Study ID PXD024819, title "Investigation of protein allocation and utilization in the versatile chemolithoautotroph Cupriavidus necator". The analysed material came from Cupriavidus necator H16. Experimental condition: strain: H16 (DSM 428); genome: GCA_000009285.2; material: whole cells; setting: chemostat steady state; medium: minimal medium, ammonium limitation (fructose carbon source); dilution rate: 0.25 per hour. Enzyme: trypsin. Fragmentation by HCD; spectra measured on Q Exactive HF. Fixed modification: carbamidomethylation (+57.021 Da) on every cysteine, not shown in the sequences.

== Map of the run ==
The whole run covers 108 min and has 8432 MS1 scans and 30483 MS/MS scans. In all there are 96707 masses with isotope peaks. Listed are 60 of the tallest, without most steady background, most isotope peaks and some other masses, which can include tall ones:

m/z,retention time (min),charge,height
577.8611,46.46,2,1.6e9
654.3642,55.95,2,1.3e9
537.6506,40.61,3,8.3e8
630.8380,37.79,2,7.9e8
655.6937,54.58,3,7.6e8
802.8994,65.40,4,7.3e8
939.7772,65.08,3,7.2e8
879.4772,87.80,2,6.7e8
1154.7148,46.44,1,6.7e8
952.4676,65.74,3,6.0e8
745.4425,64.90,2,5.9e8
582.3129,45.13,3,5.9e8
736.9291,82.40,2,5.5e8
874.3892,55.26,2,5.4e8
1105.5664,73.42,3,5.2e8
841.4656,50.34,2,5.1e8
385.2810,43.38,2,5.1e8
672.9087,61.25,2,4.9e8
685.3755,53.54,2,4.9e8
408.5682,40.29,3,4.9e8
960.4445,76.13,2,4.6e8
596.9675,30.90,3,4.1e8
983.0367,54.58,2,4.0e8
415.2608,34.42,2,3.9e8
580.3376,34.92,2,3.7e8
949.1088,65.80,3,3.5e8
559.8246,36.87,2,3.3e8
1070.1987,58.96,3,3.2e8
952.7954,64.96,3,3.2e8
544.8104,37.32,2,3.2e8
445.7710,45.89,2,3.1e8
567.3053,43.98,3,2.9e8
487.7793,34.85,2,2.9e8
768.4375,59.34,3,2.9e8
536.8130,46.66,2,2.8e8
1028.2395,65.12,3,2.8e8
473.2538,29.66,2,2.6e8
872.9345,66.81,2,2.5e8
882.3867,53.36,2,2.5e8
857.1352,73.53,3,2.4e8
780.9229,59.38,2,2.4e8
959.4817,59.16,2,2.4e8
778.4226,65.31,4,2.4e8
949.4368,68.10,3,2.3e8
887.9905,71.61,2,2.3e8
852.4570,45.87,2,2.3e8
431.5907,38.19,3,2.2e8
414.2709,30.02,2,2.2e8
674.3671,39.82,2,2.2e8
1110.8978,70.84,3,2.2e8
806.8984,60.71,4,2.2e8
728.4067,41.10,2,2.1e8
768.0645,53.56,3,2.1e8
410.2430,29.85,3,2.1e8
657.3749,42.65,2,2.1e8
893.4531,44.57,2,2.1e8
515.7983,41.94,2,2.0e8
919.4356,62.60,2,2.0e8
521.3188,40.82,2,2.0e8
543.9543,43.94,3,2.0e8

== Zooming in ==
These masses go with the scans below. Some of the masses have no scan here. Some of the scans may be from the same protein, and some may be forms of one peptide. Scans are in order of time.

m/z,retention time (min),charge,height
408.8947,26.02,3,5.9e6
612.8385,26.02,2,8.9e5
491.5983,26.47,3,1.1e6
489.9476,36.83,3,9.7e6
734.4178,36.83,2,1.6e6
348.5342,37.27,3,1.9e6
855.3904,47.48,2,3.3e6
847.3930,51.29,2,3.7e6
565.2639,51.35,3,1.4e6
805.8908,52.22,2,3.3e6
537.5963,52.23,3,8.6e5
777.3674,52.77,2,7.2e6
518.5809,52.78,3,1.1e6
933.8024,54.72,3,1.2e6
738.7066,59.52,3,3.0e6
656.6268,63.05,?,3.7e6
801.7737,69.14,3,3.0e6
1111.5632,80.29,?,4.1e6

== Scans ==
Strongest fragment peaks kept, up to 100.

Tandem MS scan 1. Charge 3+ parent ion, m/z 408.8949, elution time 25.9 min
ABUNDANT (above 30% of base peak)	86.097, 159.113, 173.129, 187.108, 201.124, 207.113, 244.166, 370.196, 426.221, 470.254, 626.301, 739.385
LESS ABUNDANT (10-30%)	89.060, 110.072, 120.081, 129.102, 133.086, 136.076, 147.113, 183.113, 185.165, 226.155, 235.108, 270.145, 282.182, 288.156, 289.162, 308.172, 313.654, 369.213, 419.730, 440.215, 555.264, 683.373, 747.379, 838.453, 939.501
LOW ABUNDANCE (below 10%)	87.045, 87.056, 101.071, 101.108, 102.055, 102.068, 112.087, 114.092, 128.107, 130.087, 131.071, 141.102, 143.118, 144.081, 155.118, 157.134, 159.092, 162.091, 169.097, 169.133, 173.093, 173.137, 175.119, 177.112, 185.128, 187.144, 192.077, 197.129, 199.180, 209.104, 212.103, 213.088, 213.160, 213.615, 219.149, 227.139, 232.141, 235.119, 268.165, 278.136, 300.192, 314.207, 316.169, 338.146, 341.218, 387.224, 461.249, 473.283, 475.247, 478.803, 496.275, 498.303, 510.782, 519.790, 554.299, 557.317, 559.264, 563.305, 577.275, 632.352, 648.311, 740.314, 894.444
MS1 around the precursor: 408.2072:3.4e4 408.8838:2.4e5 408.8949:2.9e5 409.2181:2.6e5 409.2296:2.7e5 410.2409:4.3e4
Putative peptide: VSVTVIAEHGGR
Conf.: high, 99%
Interpreted peaks:
| m/z | ion |
|---|---|
| 175.119 | y1 |
| 232.141 | y2 |
| 289.162 | y3 |
| 426.221 | y4 |
| 213.615 | y4²⁺ |
| 555.264 | y5 |
| 278.136 | y5²⁺ |
| 626.301 | y6 |
| 313.654 | y6²⁺ |
| 739.385 | y7 |
| 370.196 | y7²⁺ |
| 838.453 | y8 |
| 419.730 | y8²⁺ |
| 939.501 | y9 |
| 470.254 | y9²⁺ |
| 519.790 | y10²⁺ |
| 563.305 | y11²⁺ |
| 187.108 | b2 |
| 387.224 | b4 |
| 461.249 | y9-H2O²⁺ |
| 510.782 | y10-H2O²⁺ |
| 554.299 | y11-H2O²⁺ |
| 169.097 | b2-H2O |
| 268.165 | b3-H2O |
| 369.213 | b4-H2O |
| 159.113 | a2 |
| 157.134 | internal IA-CO |
| 173.129 | internal VT-CO |
| 183.113 | internal VT-H2O |
| 185.128 | internal IA |
| 185.165 | internal VI-CO |
| 201.124 | internal VT |
| 213.160 | internal VI |
| 270.145 | internal SVT-H2O |
| 282.182 | internal VTV-H2O |
| 288.156 | internal SVT |
| 300.192 | internal VTV |
| 314.207 | internal TVI |
| 338.146 | internal AEH |
| 86.097 | immonium L/I |
| 102.055 | immonium E |
| 110.072 | immonium H |
| 112.087 | immonium R-NH3 |

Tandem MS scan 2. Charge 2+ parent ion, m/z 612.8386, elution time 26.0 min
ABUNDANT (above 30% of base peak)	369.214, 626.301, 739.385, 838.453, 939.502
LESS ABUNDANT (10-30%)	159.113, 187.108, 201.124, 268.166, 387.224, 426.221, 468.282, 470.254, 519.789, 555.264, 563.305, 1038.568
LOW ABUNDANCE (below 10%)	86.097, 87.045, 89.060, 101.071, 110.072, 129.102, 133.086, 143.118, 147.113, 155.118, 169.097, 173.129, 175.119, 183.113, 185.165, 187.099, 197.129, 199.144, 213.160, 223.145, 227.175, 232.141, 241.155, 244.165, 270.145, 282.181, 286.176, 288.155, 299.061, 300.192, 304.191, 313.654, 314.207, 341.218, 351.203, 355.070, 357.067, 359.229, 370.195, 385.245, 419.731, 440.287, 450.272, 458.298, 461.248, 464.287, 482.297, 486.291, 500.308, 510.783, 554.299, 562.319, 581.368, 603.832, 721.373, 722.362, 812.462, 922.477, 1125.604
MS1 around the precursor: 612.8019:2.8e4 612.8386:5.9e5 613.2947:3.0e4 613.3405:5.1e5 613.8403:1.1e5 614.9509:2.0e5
Same neutral mass as scan 1, in a different charge state and at about the same time. Recurring here: that scan's y7, y7²⁺, y8, y8²⁺, y9, y9²⁺, y10²⁺ and y11²⁺.
Putative peptide: VSVTVIAEHGGR
Conf.: high, 99%
Interpreted peaks:
| m/z | ion |
|---|---|
| 175.119 | y1 |
| 232.141 | y2 |
| 426.221 | y4 |
| 555.264 | y5 |
| 626.301 | y6 |
| 313.654 | y6²⁺ |
| 739.385 | y7 |
| 370.195 | y7²⁺ |
| 838.453 | y8 |
| 419.731 | y8²⁺ |
| 939.502 | y9 |
| 470.254 | y9²⁺ |
| 1038.568 | y10 |
| 519.789 | y10²⁺ |
| 1125.604 | y11 |
| 563.305 | y11²⁺ |
| 187.108 | b2 |
| 286.176 | b3 |
| 387.224 | b4 |
| 486.291 | b5 |
| 721.373 | y7-H2O |
| 722.362 | y7-NH3 |
| 922.477 | y9-NH3 |
| 461.248 | y9-H2O²⁺ |
| 510.783 | y10-H2O²⁺ |
| 554.299 | y11-H2O²⁺ |
| 169.097 | b2-H2O |
| 268.166 | b3-H2O |
| 369.214 | b4-H2O |
| 468.282 | b5-H2O |
| 581.368 | b6-H2O |
| 159.113 | a2 |
| 359.229 | a4 |
| 458.298 | a5 |
| 603.832 | p-H2O²⁺ |
| 173.129 | internal VT-CO |
| 183.113 | internal VT-H2O |
| 185.165 | internal VI-CO |
| 201.124 | internal VT |
| 213.160 | internal VI |
| 270.145 | internal SVT-H2O |
| 282.181 | internal VTV-H2O |
| 288.155 | internal SVT |
| 300.192 | internal VTV |
| 314.207 | internal TVI |
| 385.245 | internal TVIA |
| 86.097 | immonium L/I |
| 110.072 | immonium H |

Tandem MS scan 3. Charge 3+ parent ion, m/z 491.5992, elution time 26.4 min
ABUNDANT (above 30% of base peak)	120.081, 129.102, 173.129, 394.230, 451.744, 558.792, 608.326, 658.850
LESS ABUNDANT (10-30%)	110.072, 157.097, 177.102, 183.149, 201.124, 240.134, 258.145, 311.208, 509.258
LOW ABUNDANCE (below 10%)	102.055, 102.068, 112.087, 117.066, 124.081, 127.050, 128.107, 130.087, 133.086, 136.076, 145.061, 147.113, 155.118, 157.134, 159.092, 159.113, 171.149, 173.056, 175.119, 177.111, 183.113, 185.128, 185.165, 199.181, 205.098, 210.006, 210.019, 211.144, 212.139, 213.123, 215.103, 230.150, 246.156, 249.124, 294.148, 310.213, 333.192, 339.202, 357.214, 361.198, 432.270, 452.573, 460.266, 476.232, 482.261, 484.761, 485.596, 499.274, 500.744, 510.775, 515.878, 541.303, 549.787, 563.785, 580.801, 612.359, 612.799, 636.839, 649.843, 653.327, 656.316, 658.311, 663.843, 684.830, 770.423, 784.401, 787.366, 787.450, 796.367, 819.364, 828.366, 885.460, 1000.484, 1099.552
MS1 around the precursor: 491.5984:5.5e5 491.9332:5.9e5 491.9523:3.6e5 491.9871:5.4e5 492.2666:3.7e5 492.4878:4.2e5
Putative peptide: GVTVVDDGTLANRR
Conf.: high, 99%
Interpreted peaks:
| m/z | ion |
|---|---|
| 175.119 | y1 |
| 787.450 | y7 |
| 394.230 | y7²⁺ |
| 451.744 | y8²⁺ |
| 509.258 | y9²⁺ |
| 558.792 | y10²⁺ |
| 608.326 | y11²⁺ |
| 658.850 | y12²⁺ |
| 157.097 | b2 |
| 258.145 | b3 |
| 357.214 | b4 |
| 649.843 | b13²⁺ |
| 499.274 | y4-NH3 |
| 612.359 | y5-NH3 |
| 770.423 | y7-NH3 |
| 885.460 | y8-NH3 |
| 1000.484 | y9-NH3 |
| 500.744 | y9-NH3²⁺ |
| 1099.552 | y10-NH3 |
| 549.787 | y10-H2O²⁺ |
| 240.134 | b3-H2O |
| 339.202 | b4-H2O |
| 129.102 | a2 |
| 230.150 | a3 |
| 485.596 | p-H2O³⁺ |
| 145.061 | internal DG-CO |
| 157.134 | internal LA-CO |
| 173.056 | internal DG |
| 173.129 | internal VT-CO |
| 183.113 | internal VT-H2O |
| 185.128 | internal LA |
| 201.124 | internal VT |
| 215.103 | internal VD |
| 112.087 | immonium R-NH3 |

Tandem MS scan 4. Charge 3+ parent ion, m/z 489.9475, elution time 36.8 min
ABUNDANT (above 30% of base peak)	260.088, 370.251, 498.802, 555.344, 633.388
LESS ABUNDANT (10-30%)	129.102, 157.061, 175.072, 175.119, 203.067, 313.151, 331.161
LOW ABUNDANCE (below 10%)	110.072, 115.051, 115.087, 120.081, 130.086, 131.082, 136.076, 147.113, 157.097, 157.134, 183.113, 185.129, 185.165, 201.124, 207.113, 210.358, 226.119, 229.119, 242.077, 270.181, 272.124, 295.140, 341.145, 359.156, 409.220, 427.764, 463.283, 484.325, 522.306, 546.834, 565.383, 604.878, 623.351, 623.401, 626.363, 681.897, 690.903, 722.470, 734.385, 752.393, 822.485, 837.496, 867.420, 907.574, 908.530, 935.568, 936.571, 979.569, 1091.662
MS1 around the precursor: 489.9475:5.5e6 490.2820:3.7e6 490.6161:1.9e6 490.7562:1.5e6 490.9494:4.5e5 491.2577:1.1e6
Putative peptide: SDGVIAADVRPLVR
Conf.: high, 99%
Interpreted peaks:
| m/z | ion |
|---|---|
| 175.119 | y1 |
| 484.325 | y4 |
| 370.251 | y6²⁺ |
| 427.764 | y7²⁺ |
| 463.283 | y8²⁺ |
| 498.802 | y9²⁺ |
| 555.344 | y10²⁺ |
| 604.878 | y11²⁺ |
| 633.388 | y12²⁺ |
| 690.903 | y13²⁺ |
| 203.067 | b2 |
| 260.088 | b3 |
| 359.156 | b4 |
| 623.401 | y5-NH3 |
| 722.470 | y6-NH3 |
| 837.496 | y7-NH3 |
| 908.530 | y8-NH3 |
| 979.569 | y9-NH3 |
| 1091.662 | y10-H2O |
| 546.834 | y10-NH3²⁺ |
| 681.897 | y13-H2O²⁺ |
| 242.077 | b3-H2O |
| 341.145 | b4-H2O |
| 175.072 | a2 |
| 331.161 | a4 |
| 129.102 | internal GV-CO |
| 157.097 | internal GV |
| 157.134 | internal IA-CO |
| 185.129 | internal IA |
| 270.181 | internal GVI |
| 272.124 | internal DGV |
Likely interfering peptide: LDETISFR (2+, m/z 490.76): b2 229.119, y3 409.220, y4 522.306, y5 623.351, y6 752.393, y7 867.420

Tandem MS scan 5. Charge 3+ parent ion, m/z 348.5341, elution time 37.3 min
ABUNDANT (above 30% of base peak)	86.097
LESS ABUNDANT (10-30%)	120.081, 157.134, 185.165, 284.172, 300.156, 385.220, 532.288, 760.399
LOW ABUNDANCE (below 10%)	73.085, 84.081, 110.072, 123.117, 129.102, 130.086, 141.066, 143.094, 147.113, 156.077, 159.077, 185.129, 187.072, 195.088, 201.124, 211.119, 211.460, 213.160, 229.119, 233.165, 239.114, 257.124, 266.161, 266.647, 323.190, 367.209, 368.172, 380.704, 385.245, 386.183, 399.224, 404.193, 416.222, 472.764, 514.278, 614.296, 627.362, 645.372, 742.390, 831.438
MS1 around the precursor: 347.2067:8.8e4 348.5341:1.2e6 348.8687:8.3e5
Putative peptide: VLADIFTHK
Conf.: high, 99%
Interpreted peaks:
| m/z | ion |
|---|---|
| 147.113 | y1 |
| 284.172 | y2 |
| 385.220 | y3 |
| 532.288 | y4 |
| 266.647 | y4²⁺ |
| 645.372 | y5 |
| 323.190 | y5²⁺ |
| 760.399 | y6 |
| 380.704 | y6²⁺ |
| 831.438 | y7 |
| 416.222 | y7²⁺ |
| 472.764 | y8²⁺ |
| 213.160 | b2 |
| 399.224 | b4 |
| 129.102 | y1-H2O |
| 130.086 | y1-NH3 |
| 266.161 | y2-H2O |
| 367.209 | y3-H2O |
| 514.278 | y4-H2O |
| 627.362 | y5-H2O |
| 742.390 | y6-H2O |
| 185.165 | a2 |
| 157.134 | internal LA-CO |
| 159.077 | internal AD-CO |
| 185.129 | internal LA |
| 187.072 | internal AD |
| 201.124 | internal DI-CO |
| 211.119 | internal TH-CO |
| 229.119 | internal DI |
| 239.114 | internal TH |
| 300.156 | internal LAD |
| 368.172 | internal FTH-H2O |
| 386.183 | internal FTH |
| 84.081 | immonium K-NH3 |
| 86.097 | immonium L/I |
| 110.072 | immonium H |
| 120.081 | immonium F |

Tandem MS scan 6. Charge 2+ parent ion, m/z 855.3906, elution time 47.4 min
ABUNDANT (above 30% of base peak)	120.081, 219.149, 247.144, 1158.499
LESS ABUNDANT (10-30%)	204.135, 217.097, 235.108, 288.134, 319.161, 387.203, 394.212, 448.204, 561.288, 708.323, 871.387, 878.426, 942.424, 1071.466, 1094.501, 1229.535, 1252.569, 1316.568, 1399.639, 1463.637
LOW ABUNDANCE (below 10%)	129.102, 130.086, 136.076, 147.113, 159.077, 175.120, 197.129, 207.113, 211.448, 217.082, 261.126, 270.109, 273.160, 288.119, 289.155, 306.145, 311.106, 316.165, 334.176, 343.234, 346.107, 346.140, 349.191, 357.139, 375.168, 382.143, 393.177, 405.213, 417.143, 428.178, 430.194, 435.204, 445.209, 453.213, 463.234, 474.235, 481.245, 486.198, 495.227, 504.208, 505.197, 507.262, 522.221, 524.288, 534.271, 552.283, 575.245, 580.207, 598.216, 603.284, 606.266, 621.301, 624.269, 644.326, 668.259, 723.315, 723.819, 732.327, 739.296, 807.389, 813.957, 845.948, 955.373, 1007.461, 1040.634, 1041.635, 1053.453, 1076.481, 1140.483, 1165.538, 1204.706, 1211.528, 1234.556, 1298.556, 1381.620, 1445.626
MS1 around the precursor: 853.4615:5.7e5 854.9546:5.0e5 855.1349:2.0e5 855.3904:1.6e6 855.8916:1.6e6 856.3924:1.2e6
Putative peptide: FVFSASEAYM[+15.9949]IEDGK
Conf.: high, 99%
Interpreted peaks:
| m/z | ion |
|---|---|
| 147.113 | y1 |
| 204.135 | y2 |
| 319.161 | y3 |
| 448.204 | y4 |
| 561.288 | y5 |
| 708.323 | y6 |
| 871.387 | y7 |
| 942.424 | y8 |
| 1071.466 | y9 |
| 1158.499 | y10 |
| 1229.535 | y11 |
| 1316.568 | y12 |
| 1463.637 | y13 |
| 732.327 | y13²⁺ |
| 247.144 | b2 |
| 394.212 | b3 |
| 481.245 | b4 |
| 552.283 | b5 |
| 129.102 | y1-H2O |
| 130.086 | y1-NH3 |
| 430.194 | y4-H2O |
| 644.326 | y6-CH4SO |
| 807.389 | y7-CH4SO |
| 878.426 | y8-CH4SO |
| 1053.453 | y9-H2O |
| 1094.501 | y10-CH4SO |
| 1140.483 | y10-H2O |
| 1165.538 | y11-CH4SO |
| 1211.528 | y11-H2O |
| 606.266 | y11-H2O²⁺ |
| 1252.569 | y12-CH4SO |
| 1298.556 | y12-H2O |
| 1399.639 | y13-CH4SO |
| 1445.626 | y13-H2O |
| 723.315 | y13-H2O²⁺ |
| 463.234 | b4-H2O |
| 534.271 | b5-H2O |
| 621.301 | b6-H2O |
| 219.149 | a2 |
| 524.288 | a5 |
| 159.077 | internal SA |
| 207.113 | internal FS-CO |
| 217.082 | internal SE |
| 217.097 | internal FS-H2O |
| 235.108 | internal FS |
| 261.126 | internal M[+15.9949]I |
| 270.109 | internal ASE-H2O |
| 288.119 | internal ASE |
| 288.134 | internal FSA-H2O |
| 306.145 | internal FSA |
| 311.106 | internal YM[+15.9949] |
| 316.165 | internal VFS-H2O |
| 334.176 | internal VFS |
| 382.143 | internal AYM[+15.9949] |
| 393.177 | internal FSAS |
| 405.213 | internal VFSA |
| 495.227 | internal AYM[+15.9949]I |
| 505.197 | internal M[+15.9949]IED |
| 120.081 | immonium F |
| 136.076 | immonium Y |
| 723.819 | y13-H2O²⁺+i |

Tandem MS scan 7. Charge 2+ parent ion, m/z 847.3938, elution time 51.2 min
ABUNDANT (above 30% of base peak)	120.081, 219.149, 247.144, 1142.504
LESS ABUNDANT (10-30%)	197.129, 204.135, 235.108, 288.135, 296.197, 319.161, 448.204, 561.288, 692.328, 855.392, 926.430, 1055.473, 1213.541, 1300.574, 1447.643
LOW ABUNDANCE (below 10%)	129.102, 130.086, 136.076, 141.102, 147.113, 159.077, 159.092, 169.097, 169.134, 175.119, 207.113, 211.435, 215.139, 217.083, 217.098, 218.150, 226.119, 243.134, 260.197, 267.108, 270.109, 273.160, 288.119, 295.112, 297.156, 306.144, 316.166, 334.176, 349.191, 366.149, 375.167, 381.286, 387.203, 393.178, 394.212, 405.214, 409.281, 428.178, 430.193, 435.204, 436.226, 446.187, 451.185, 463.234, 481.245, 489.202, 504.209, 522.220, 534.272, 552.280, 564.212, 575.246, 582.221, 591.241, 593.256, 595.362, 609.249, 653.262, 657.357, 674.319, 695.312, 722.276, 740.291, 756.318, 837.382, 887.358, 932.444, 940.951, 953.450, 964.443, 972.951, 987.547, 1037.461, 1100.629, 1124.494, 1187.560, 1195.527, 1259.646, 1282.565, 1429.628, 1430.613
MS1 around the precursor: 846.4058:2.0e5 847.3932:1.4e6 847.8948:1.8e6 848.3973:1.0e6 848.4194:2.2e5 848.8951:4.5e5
Against scan 6, this peptide measures about 15.99 Da lighter. Recurring here: scan 6's b3, b4, b5, y1, y2, y3, y4 and y5. Moved by the same mass: that scan's y6 to 692.328, y7 to 855.392, y8 to 926.430, y9 to 1055.473, y10 to 1142.504.
Putative peptide: FVFSASEAYMIEDGK
Conf.: high, 99%
Interpreted peaks:
| m/z | ion |
|---|---|
| 147.113 | y1 |
| 204.135 | y2 |
| 319.161 | y3 |
| 448.204 | y4 |
| 561.288 | y5 |
| 692.328 | y6 |
| 855.392 | y7 |
| 926.430 | y8 |
| 1055.473 | y9 |
| 1142.504 | y10 |
| 1213.541 | y11 |
| 1300.574 | y12 |
| 1447.643 | y13 |
| 247.144 | b2 |
| 394.212 | b3 |
| 481.245 | b4 |
| 552.280 | b5 |
| 129.102 | y1-H2O |
| 130.086 | y1-NH3 |
| 430.193 | y4-H2O |
| 674.319 | y6-H2O |
| 837.382 | y7-H2O |
| 1037.461 | y9-H2O |
| 1124.494 | y10-H2O |
| 1195.527 | y11-H2O |
| 1282.565 | y12-H2O |
| 1429.628 | y13-H2O |
| 1430.613 | y13-NH3 |
| 463.234 | b4-H2O |
| 534.272 | b5-H2O |
| 219.149 | a2 |
| 159.077 | internal SA |
| 207.113 | internal FS-CO |
| 215.139 | internal IE-CO |
| 217.083 | internal SE |
| 217.098 | internal FS-H2O |
| 235.108 | internal FS |
| 243.134 | internal IE |
| 270.109 | internal ASE-H2O |
| 288.119 | internal ASE |
| 288.135 | internal FSA-H2O |
| 295.112 | internal YM |
| 306.144 | internal FSA |
| 316.166 | internal VFS-H2O |
| 334.176 | internal VFS |
| 366.149 | internal AYM |
| 393.178 | internal FSAS |
| 405.214 | internal VFSA |
| 451.185 | internal SEAY |
| 489.202 | internal MIED |
| 120.081 | immonium F |
| 136.076 | immonium Y |

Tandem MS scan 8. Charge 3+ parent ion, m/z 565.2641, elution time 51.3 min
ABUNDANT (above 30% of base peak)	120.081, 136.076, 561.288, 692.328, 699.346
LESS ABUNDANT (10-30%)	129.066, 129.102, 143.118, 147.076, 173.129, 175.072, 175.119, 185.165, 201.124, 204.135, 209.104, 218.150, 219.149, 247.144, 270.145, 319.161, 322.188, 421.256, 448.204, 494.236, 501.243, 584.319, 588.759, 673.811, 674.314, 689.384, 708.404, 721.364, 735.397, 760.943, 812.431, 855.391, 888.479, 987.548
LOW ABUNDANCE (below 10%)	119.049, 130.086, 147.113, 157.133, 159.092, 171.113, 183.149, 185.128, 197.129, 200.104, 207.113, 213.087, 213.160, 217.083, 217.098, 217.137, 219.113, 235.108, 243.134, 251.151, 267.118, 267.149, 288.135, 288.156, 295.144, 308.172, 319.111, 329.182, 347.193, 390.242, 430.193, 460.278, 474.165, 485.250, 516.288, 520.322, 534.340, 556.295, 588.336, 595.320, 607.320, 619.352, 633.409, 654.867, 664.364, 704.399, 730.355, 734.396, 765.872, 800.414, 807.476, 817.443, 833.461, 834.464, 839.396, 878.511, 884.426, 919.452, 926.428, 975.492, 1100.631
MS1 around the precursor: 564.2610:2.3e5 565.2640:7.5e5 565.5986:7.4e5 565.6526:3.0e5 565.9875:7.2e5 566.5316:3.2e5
The same neutral mass as scan 7, at another charge and at about the same time. Recurring here: that scan's y1, y2, y3, y4, y5, y6, y7 and y8.
Putative peptide: FVFSASEAYMIEDGK
Conf.: high, 99%
Interpreted peaks:
| m/z | ion |
|---|---|
| 147.113 | y1 |
| 204.135 | y2 |
| 319.161 | y3 |
| 448.204 | y4 |
| 561.288 | y5 |
| 692.328 | y6 |
| 855.391 | y7 |
| 926.428 | y8 |
| 247.144 | b2 |
| 839.396 | b8 |
| 129.102 | y1-H2O |
| 130.086 | y1-NH3 |
| 430.193 | y4-H2O |
| 674.314 | y6-H2O |
| 219.149 | a2 |
| 120.081 | immonium F |
| 136.076 | immonium Y |
Likely interfering peptide: SSLVAHLVAQTQLEAK (3+, m/z 565.65): b2 175.072, y2 218.150, b3 288.156, y3 347.193, y4 460.278, y5 588.336, b6 595.320, y6 689.384, b7 708.404, b8 807.476, y7 817.443, b9 878.511, y8 888.479, y9 987.548, y10 1100.631

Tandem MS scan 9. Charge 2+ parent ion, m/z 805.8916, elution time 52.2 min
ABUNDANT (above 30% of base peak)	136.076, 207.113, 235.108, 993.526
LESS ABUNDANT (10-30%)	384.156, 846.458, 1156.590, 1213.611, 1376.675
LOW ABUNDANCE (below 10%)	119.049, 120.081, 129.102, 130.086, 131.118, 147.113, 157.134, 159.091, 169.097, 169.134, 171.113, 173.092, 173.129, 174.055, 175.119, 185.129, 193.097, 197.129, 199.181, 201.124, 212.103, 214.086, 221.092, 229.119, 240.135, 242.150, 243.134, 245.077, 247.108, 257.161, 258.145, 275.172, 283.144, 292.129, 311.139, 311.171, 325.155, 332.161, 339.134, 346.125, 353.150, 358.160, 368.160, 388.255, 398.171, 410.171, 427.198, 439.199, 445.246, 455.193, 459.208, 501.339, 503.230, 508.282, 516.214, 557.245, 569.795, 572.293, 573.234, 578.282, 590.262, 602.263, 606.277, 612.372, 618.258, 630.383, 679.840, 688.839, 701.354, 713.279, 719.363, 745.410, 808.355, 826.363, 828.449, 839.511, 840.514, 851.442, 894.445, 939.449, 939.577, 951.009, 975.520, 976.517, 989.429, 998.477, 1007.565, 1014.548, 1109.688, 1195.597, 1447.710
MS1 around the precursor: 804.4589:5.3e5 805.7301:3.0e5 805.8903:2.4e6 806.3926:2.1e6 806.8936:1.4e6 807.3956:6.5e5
Putative peptide: YAYGYFTDELLQK
Conf.: high, 99%
Interpreted peaks:
| m/z | ion |
|---|---|
| 147.113 | y1 |
| 275.172 | y2 |
| 388.255 | y3 |
| 501.339 | y4 |
| 630.383 | y5 |
| 745.410 | y6 |
| 846.458 | y7 |
| 993.526 | y8 |
| 1156.590 | y9 |
| 1213.611 | y10 |
| 1376.675 | y11 |
| 688.839 | y11²⁺ |
| 1447.710 | y12 |
| 235.108 | b2 |
| 398.171 | b3 |
| 455.193 | b4 |
| 618.258 | b5 |
| 129.102 | y1-H2O |
| 130.086 | y1-NH3 |
| 257.161 | y2-H2O |
| 258.145 | y2-NH3 |
| 612.372 | y5-H2O |
| 828.449 | y7-H2O |
| 975.520 | y8-H2O |
| 569.795 | y9-H2O²⁺ |
| 1195.597 | y10-H2O |
| 679.840 | y11-H2O²⁺ |
| 207.113 | a2 |
| 427.198 | a4 |
| 590.262 | a5 |
| 193.097 | internal YG-CO |
| 221.092 | internal YG |
| 242.150 | internal LQ |
| 243.134 | internal EL |
| 245.077 | internal DE |
| 283.144 | internal YF-CO |
| 292.129 | internal AYG |
| 311.139 | internal YF |
| 346.125 | internal TDE |
| 358.160 | internal DEL |
| 368.160 | internal GYF |
| 384.156 | internal YGY |
| 459.208 | internal TDEL |
| 120.081 | immonium F |
| 136.076 | immonium Y |
| 976.517 | y8-H2O+i |

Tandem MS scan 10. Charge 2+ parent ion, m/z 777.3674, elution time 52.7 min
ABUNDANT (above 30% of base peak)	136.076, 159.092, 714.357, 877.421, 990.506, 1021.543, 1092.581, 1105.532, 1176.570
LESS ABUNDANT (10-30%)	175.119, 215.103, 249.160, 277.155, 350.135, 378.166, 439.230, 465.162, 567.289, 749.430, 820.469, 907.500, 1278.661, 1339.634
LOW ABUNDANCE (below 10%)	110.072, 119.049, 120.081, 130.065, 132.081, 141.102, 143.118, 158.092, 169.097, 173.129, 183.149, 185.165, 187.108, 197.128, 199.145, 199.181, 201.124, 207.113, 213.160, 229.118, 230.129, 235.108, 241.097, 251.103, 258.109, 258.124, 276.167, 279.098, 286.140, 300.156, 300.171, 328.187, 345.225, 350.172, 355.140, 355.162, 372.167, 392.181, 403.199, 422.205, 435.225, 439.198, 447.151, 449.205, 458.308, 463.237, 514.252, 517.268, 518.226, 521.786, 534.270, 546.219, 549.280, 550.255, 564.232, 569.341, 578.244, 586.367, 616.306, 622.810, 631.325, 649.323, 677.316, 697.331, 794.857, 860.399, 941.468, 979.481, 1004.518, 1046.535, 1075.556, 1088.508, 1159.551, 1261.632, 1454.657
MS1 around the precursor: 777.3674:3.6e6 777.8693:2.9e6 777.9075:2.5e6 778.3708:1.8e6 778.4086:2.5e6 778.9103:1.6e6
Putative peptide: VDYADLYFQYTR
Conf.: high, 99%
Interpreted peaks:
| m/z | ion |
|---|---|
| 175.119 | y1 |
| 276.167 | y2 |
| 439.230 | y3 |
| 567.289 | y4 |
| 714.357 | y5 |
| 877.421 | y6 |
| 990.506 | y7 |
| 1105.532 | y8 |
| 1176.570 | y9 |
| 1339.634 | y10 |
| 1454.657 | y11 |
| 215.103 | b2 |
| 378.166 | b3 |
| 449.205 | b4 |
| 564.232 | b5 |
| 677.316 | b6 |
| 158.092 | y1-NH3 |
| 422.205 | y3-NH3 |
| 549.280 | y4-H2O |
| 697.331 | y5-NH3 |
| 860.399 | y6-NH3 |
| 1088.508 | y8-NH3 |
| 1159.551 | y9-NH3 |
| 546.219 | b5-H2O |
| 187.108 | a2 |
| 350.172 | a3 |
| 649.323 | a6 |
| 201.124 | internal DL-CO |
| 207.113 | internal YA-CO |
| 229.118 | internal DL |
| 235.108 | internal YA |
| 251.103 | internal DY-CO |
| 279.098 | internal DY |
| 300.156 | internal ADL |
| 350.135 | internal DYA |
| 392.181 | internal DLY |
| 439.198 | internal YFQ |
| 465.162 | internal DYAD |
| 120.081 | immonium F |
| 136.076 | immonium Y |
Likely interfering peptide: YLWANSAYQLGLR (2+, m/z 777.91): b2 277.155, y3 345.225, y4 458.308, b3 463.237, b4 534.270, y5 586.367, y6 749.430, y7 820.469, y8 907.500, y9 1021.543, y10 1092.581, y11 1278.661

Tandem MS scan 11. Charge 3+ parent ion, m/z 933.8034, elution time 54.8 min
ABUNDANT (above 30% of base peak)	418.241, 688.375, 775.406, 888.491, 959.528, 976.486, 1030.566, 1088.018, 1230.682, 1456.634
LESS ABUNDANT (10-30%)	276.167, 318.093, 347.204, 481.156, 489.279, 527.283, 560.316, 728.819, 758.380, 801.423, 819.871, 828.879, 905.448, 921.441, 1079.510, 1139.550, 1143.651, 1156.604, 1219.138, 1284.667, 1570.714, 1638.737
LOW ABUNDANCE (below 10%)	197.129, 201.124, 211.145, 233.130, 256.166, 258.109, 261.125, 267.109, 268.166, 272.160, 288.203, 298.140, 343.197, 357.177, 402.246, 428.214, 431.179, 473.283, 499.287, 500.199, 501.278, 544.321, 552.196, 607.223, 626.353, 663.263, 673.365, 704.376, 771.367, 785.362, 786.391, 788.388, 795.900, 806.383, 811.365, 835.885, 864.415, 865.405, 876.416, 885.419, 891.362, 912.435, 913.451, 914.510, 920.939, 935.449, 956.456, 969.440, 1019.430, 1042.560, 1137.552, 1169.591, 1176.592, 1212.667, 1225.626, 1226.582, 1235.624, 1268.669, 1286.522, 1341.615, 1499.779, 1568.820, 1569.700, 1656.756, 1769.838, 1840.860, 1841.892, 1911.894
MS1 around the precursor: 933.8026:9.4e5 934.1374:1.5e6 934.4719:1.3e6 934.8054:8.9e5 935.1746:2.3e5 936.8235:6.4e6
Putative peptide: AVSGDRTAFAYSDDISLAALSQAAAATR
Conf.: high, 99%
Interpreted peaks:
| m/z | ion |
|---|---|
| 276.167 | y2 |
| 347.204 | y3 |
| 418.241 | y4 |
| 489.279 | y5 |
| 560.316 | y6 |
| 688.375 | y7 |
| 775.406 | y8 |
| 888.491 | y9 |
| 959.528 | y10 |
| 1030.566 | y11 |
| 1143.651 | y12 |
| 1230.682 | y13 |
| 758.380 | b8 |
| 905.448 | b9 |
| 976.486 | b10 |
| 1139.550 | b11 |
| 1226.582 | b12 |
| 1341.615 | b13 |
| 1456.634 | b14 |
| 728.819 | b14²⁺ |
| 785.362 | b15²⁺ |
| 1656.756 | b16 |
| 828.879 | b16²⁺ |
| 1769.838 | b17 |
| 885.419 | b17²⁺ |
| 1840.860 | b18 |
| 920.939 | b18²⁺ |
| 1911.894 | b19 |
| 956.456 | b19²⁺ |
| 1212.667 | y13-H2O |
| 1176.592 | y23-H2O²⁺ |
| 1638.737 | b16-H2O |
| 819.871 | b16-H2O²⁺ |
| 876.416 | b17-H2O²⁺ |
| 912.435 | b18-NH3²⁺ |
| 201.124 | internal IS |
| 256.166 | internal LAA |
| 272.160 | internal SLA |
| 318.093 | internal SDD |
| 343.197 | internal SLAA |
| 431.179 | internal SDDI |
| 481.156 | internal YSDD |
| 921.441 | b18²⁺+i |

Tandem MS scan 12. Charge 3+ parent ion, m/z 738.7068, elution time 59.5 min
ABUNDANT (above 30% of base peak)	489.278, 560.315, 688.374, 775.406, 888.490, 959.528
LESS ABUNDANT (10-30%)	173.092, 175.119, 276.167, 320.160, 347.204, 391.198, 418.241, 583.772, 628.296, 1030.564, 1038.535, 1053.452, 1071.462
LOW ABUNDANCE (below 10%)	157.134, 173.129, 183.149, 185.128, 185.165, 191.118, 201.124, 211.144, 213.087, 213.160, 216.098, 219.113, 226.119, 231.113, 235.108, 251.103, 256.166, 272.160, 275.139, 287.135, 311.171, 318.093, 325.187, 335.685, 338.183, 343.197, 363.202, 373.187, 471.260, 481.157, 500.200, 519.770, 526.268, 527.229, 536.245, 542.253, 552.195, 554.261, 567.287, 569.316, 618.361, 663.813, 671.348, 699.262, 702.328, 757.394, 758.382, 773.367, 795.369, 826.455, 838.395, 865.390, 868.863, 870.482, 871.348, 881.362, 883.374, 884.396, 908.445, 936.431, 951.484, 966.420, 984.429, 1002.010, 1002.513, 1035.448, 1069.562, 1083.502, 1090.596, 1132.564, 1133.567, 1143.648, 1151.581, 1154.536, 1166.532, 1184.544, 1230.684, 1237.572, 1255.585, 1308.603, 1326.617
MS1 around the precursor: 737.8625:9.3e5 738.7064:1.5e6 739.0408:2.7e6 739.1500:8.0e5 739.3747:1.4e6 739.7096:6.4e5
Compared with scan 11, this peptide measures about 585.29 Da lighter. Shared peaks include that scan's y6, y7, y8, y9, y10, y11, y12 and y13. Shifted by that mass: scan 11's b8 to 173.092 (b2 here), b9 to 320.160 (b3 here), b10 to 391.198 (b4 here), b11 to 554.261 (b5 here), b14 to 871.348 (b8 here).
Putative peptide: TAFAYSDDISLAALSQAAAATR
Conf.: high, 99%
Interpreted peaks:
| m/z | ion |
|---|---|
| 175.119 | y1 |
| 276.167 | y2 |
| 347.204 | y3 |
| 418.241 | y4 |
| 489.278 | y5 |
| 560.315 | y6 |
| 688.374 | y7 |
| 775.406 | y8 |
| 888.490 | y9 |
| 959.528 | y10 |
| 1030.564 | y11 |
| 1143.648 | y12 |
| 1230.684 | y13 |
| 173.092 | b2 |
| 320.160 | b3 |
| 391.198 | b4 |
| 554.261 | b5 |
| 871.348 | b8 |
| 984.429 | b9 |
| 1071.462 | b10 |
| 1184.544 | b11 |
| 1255.585 | b12 |
| 1326.617 | b13 |
| 671.348 | y7-NH3 |
| 335.685 | y7-H2O²⁺ |
| 757.394 | y8-H2O |
| 758.382 | y8-NH3 |
| 870.482 | y9-H2O |
| 373.187 | b4-H2O |
| 536.245 | b5-H2O |
| 966.420 | b9-H2O |
| 1053.452 | b10-H2O |
| 1166.532 | b11-H2O |
| 1237.572 | b12-H2O |
| 1308.603 | b13-H2O |
| 363.202 | a4 |
| 526.268 | a5 |
| 157.134 | internal LA-CO |
| 173.129 | internal IS-CO |
| 185.128 | internal LA |
| 191.118 | internal AF-CO |
| 201.124 | internal IS |
| 216.098 | internal SQ |
| 219.113 | internal AF |
| 235.108 | internal AY |
| 251.103 | internal YS |
| 256.166 | internal LAA |
| 272.160 | internal SLA |
| 287.135 | internal SQA |
| 318.093 | internal SDD |
| 343.197 | internal SLAA |
| 481.157 | internal YSDD |

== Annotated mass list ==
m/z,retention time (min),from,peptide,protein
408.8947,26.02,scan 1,VSVTVIAEHGGR,tldD
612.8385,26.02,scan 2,VSVTVIAEHGGR,tldD
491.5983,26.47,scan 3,GVTVVDDGTLANRR,tldD
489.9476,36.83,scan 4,SDGVIAADVRPLVR,tldD
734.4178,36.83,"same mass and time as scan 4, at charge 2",SDGVIAADVRPLVR,tldD
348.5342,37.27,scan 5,VLADIFTHK,tldD
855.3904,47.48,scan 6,FVFSASEAYM[+15.9949]IEDGK,tldD
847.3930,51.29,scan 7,FVFSASEAYMIEDGK,tldD
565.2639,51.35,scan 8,FVFSASEAYMIEDGK,tldD
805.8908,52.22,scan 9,YAYGYFTDELLQK,tldD
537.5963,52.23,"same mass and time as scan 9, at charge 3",YAYGYFTDELLQK,tldD
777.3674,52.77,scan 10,VDYADLYFQYTR,tldD
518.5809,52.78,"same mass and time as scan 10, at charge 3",VDYADLYFQYTR,tldD
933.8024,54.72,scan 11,AVSGDRTAFAYSDDISLAALSQAAAATR,tldD
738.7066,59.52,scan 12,TAFAYSDDISLAALSQAAAATR,tldD
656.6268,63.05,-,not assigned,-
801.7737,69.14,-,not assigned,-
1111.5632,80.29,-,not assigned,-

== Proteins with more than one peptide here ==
- Scans 1, 2, 3, 4, 5, 6, 7, 8, 9, 10, 11 and 12: 9 peptides of Metalloprotease TldD (tldD, Q0KCK6). These scans cover residues 32-52, 78-105, 181-206, 218-230, 298-311 and 408-422 of its 486 residues.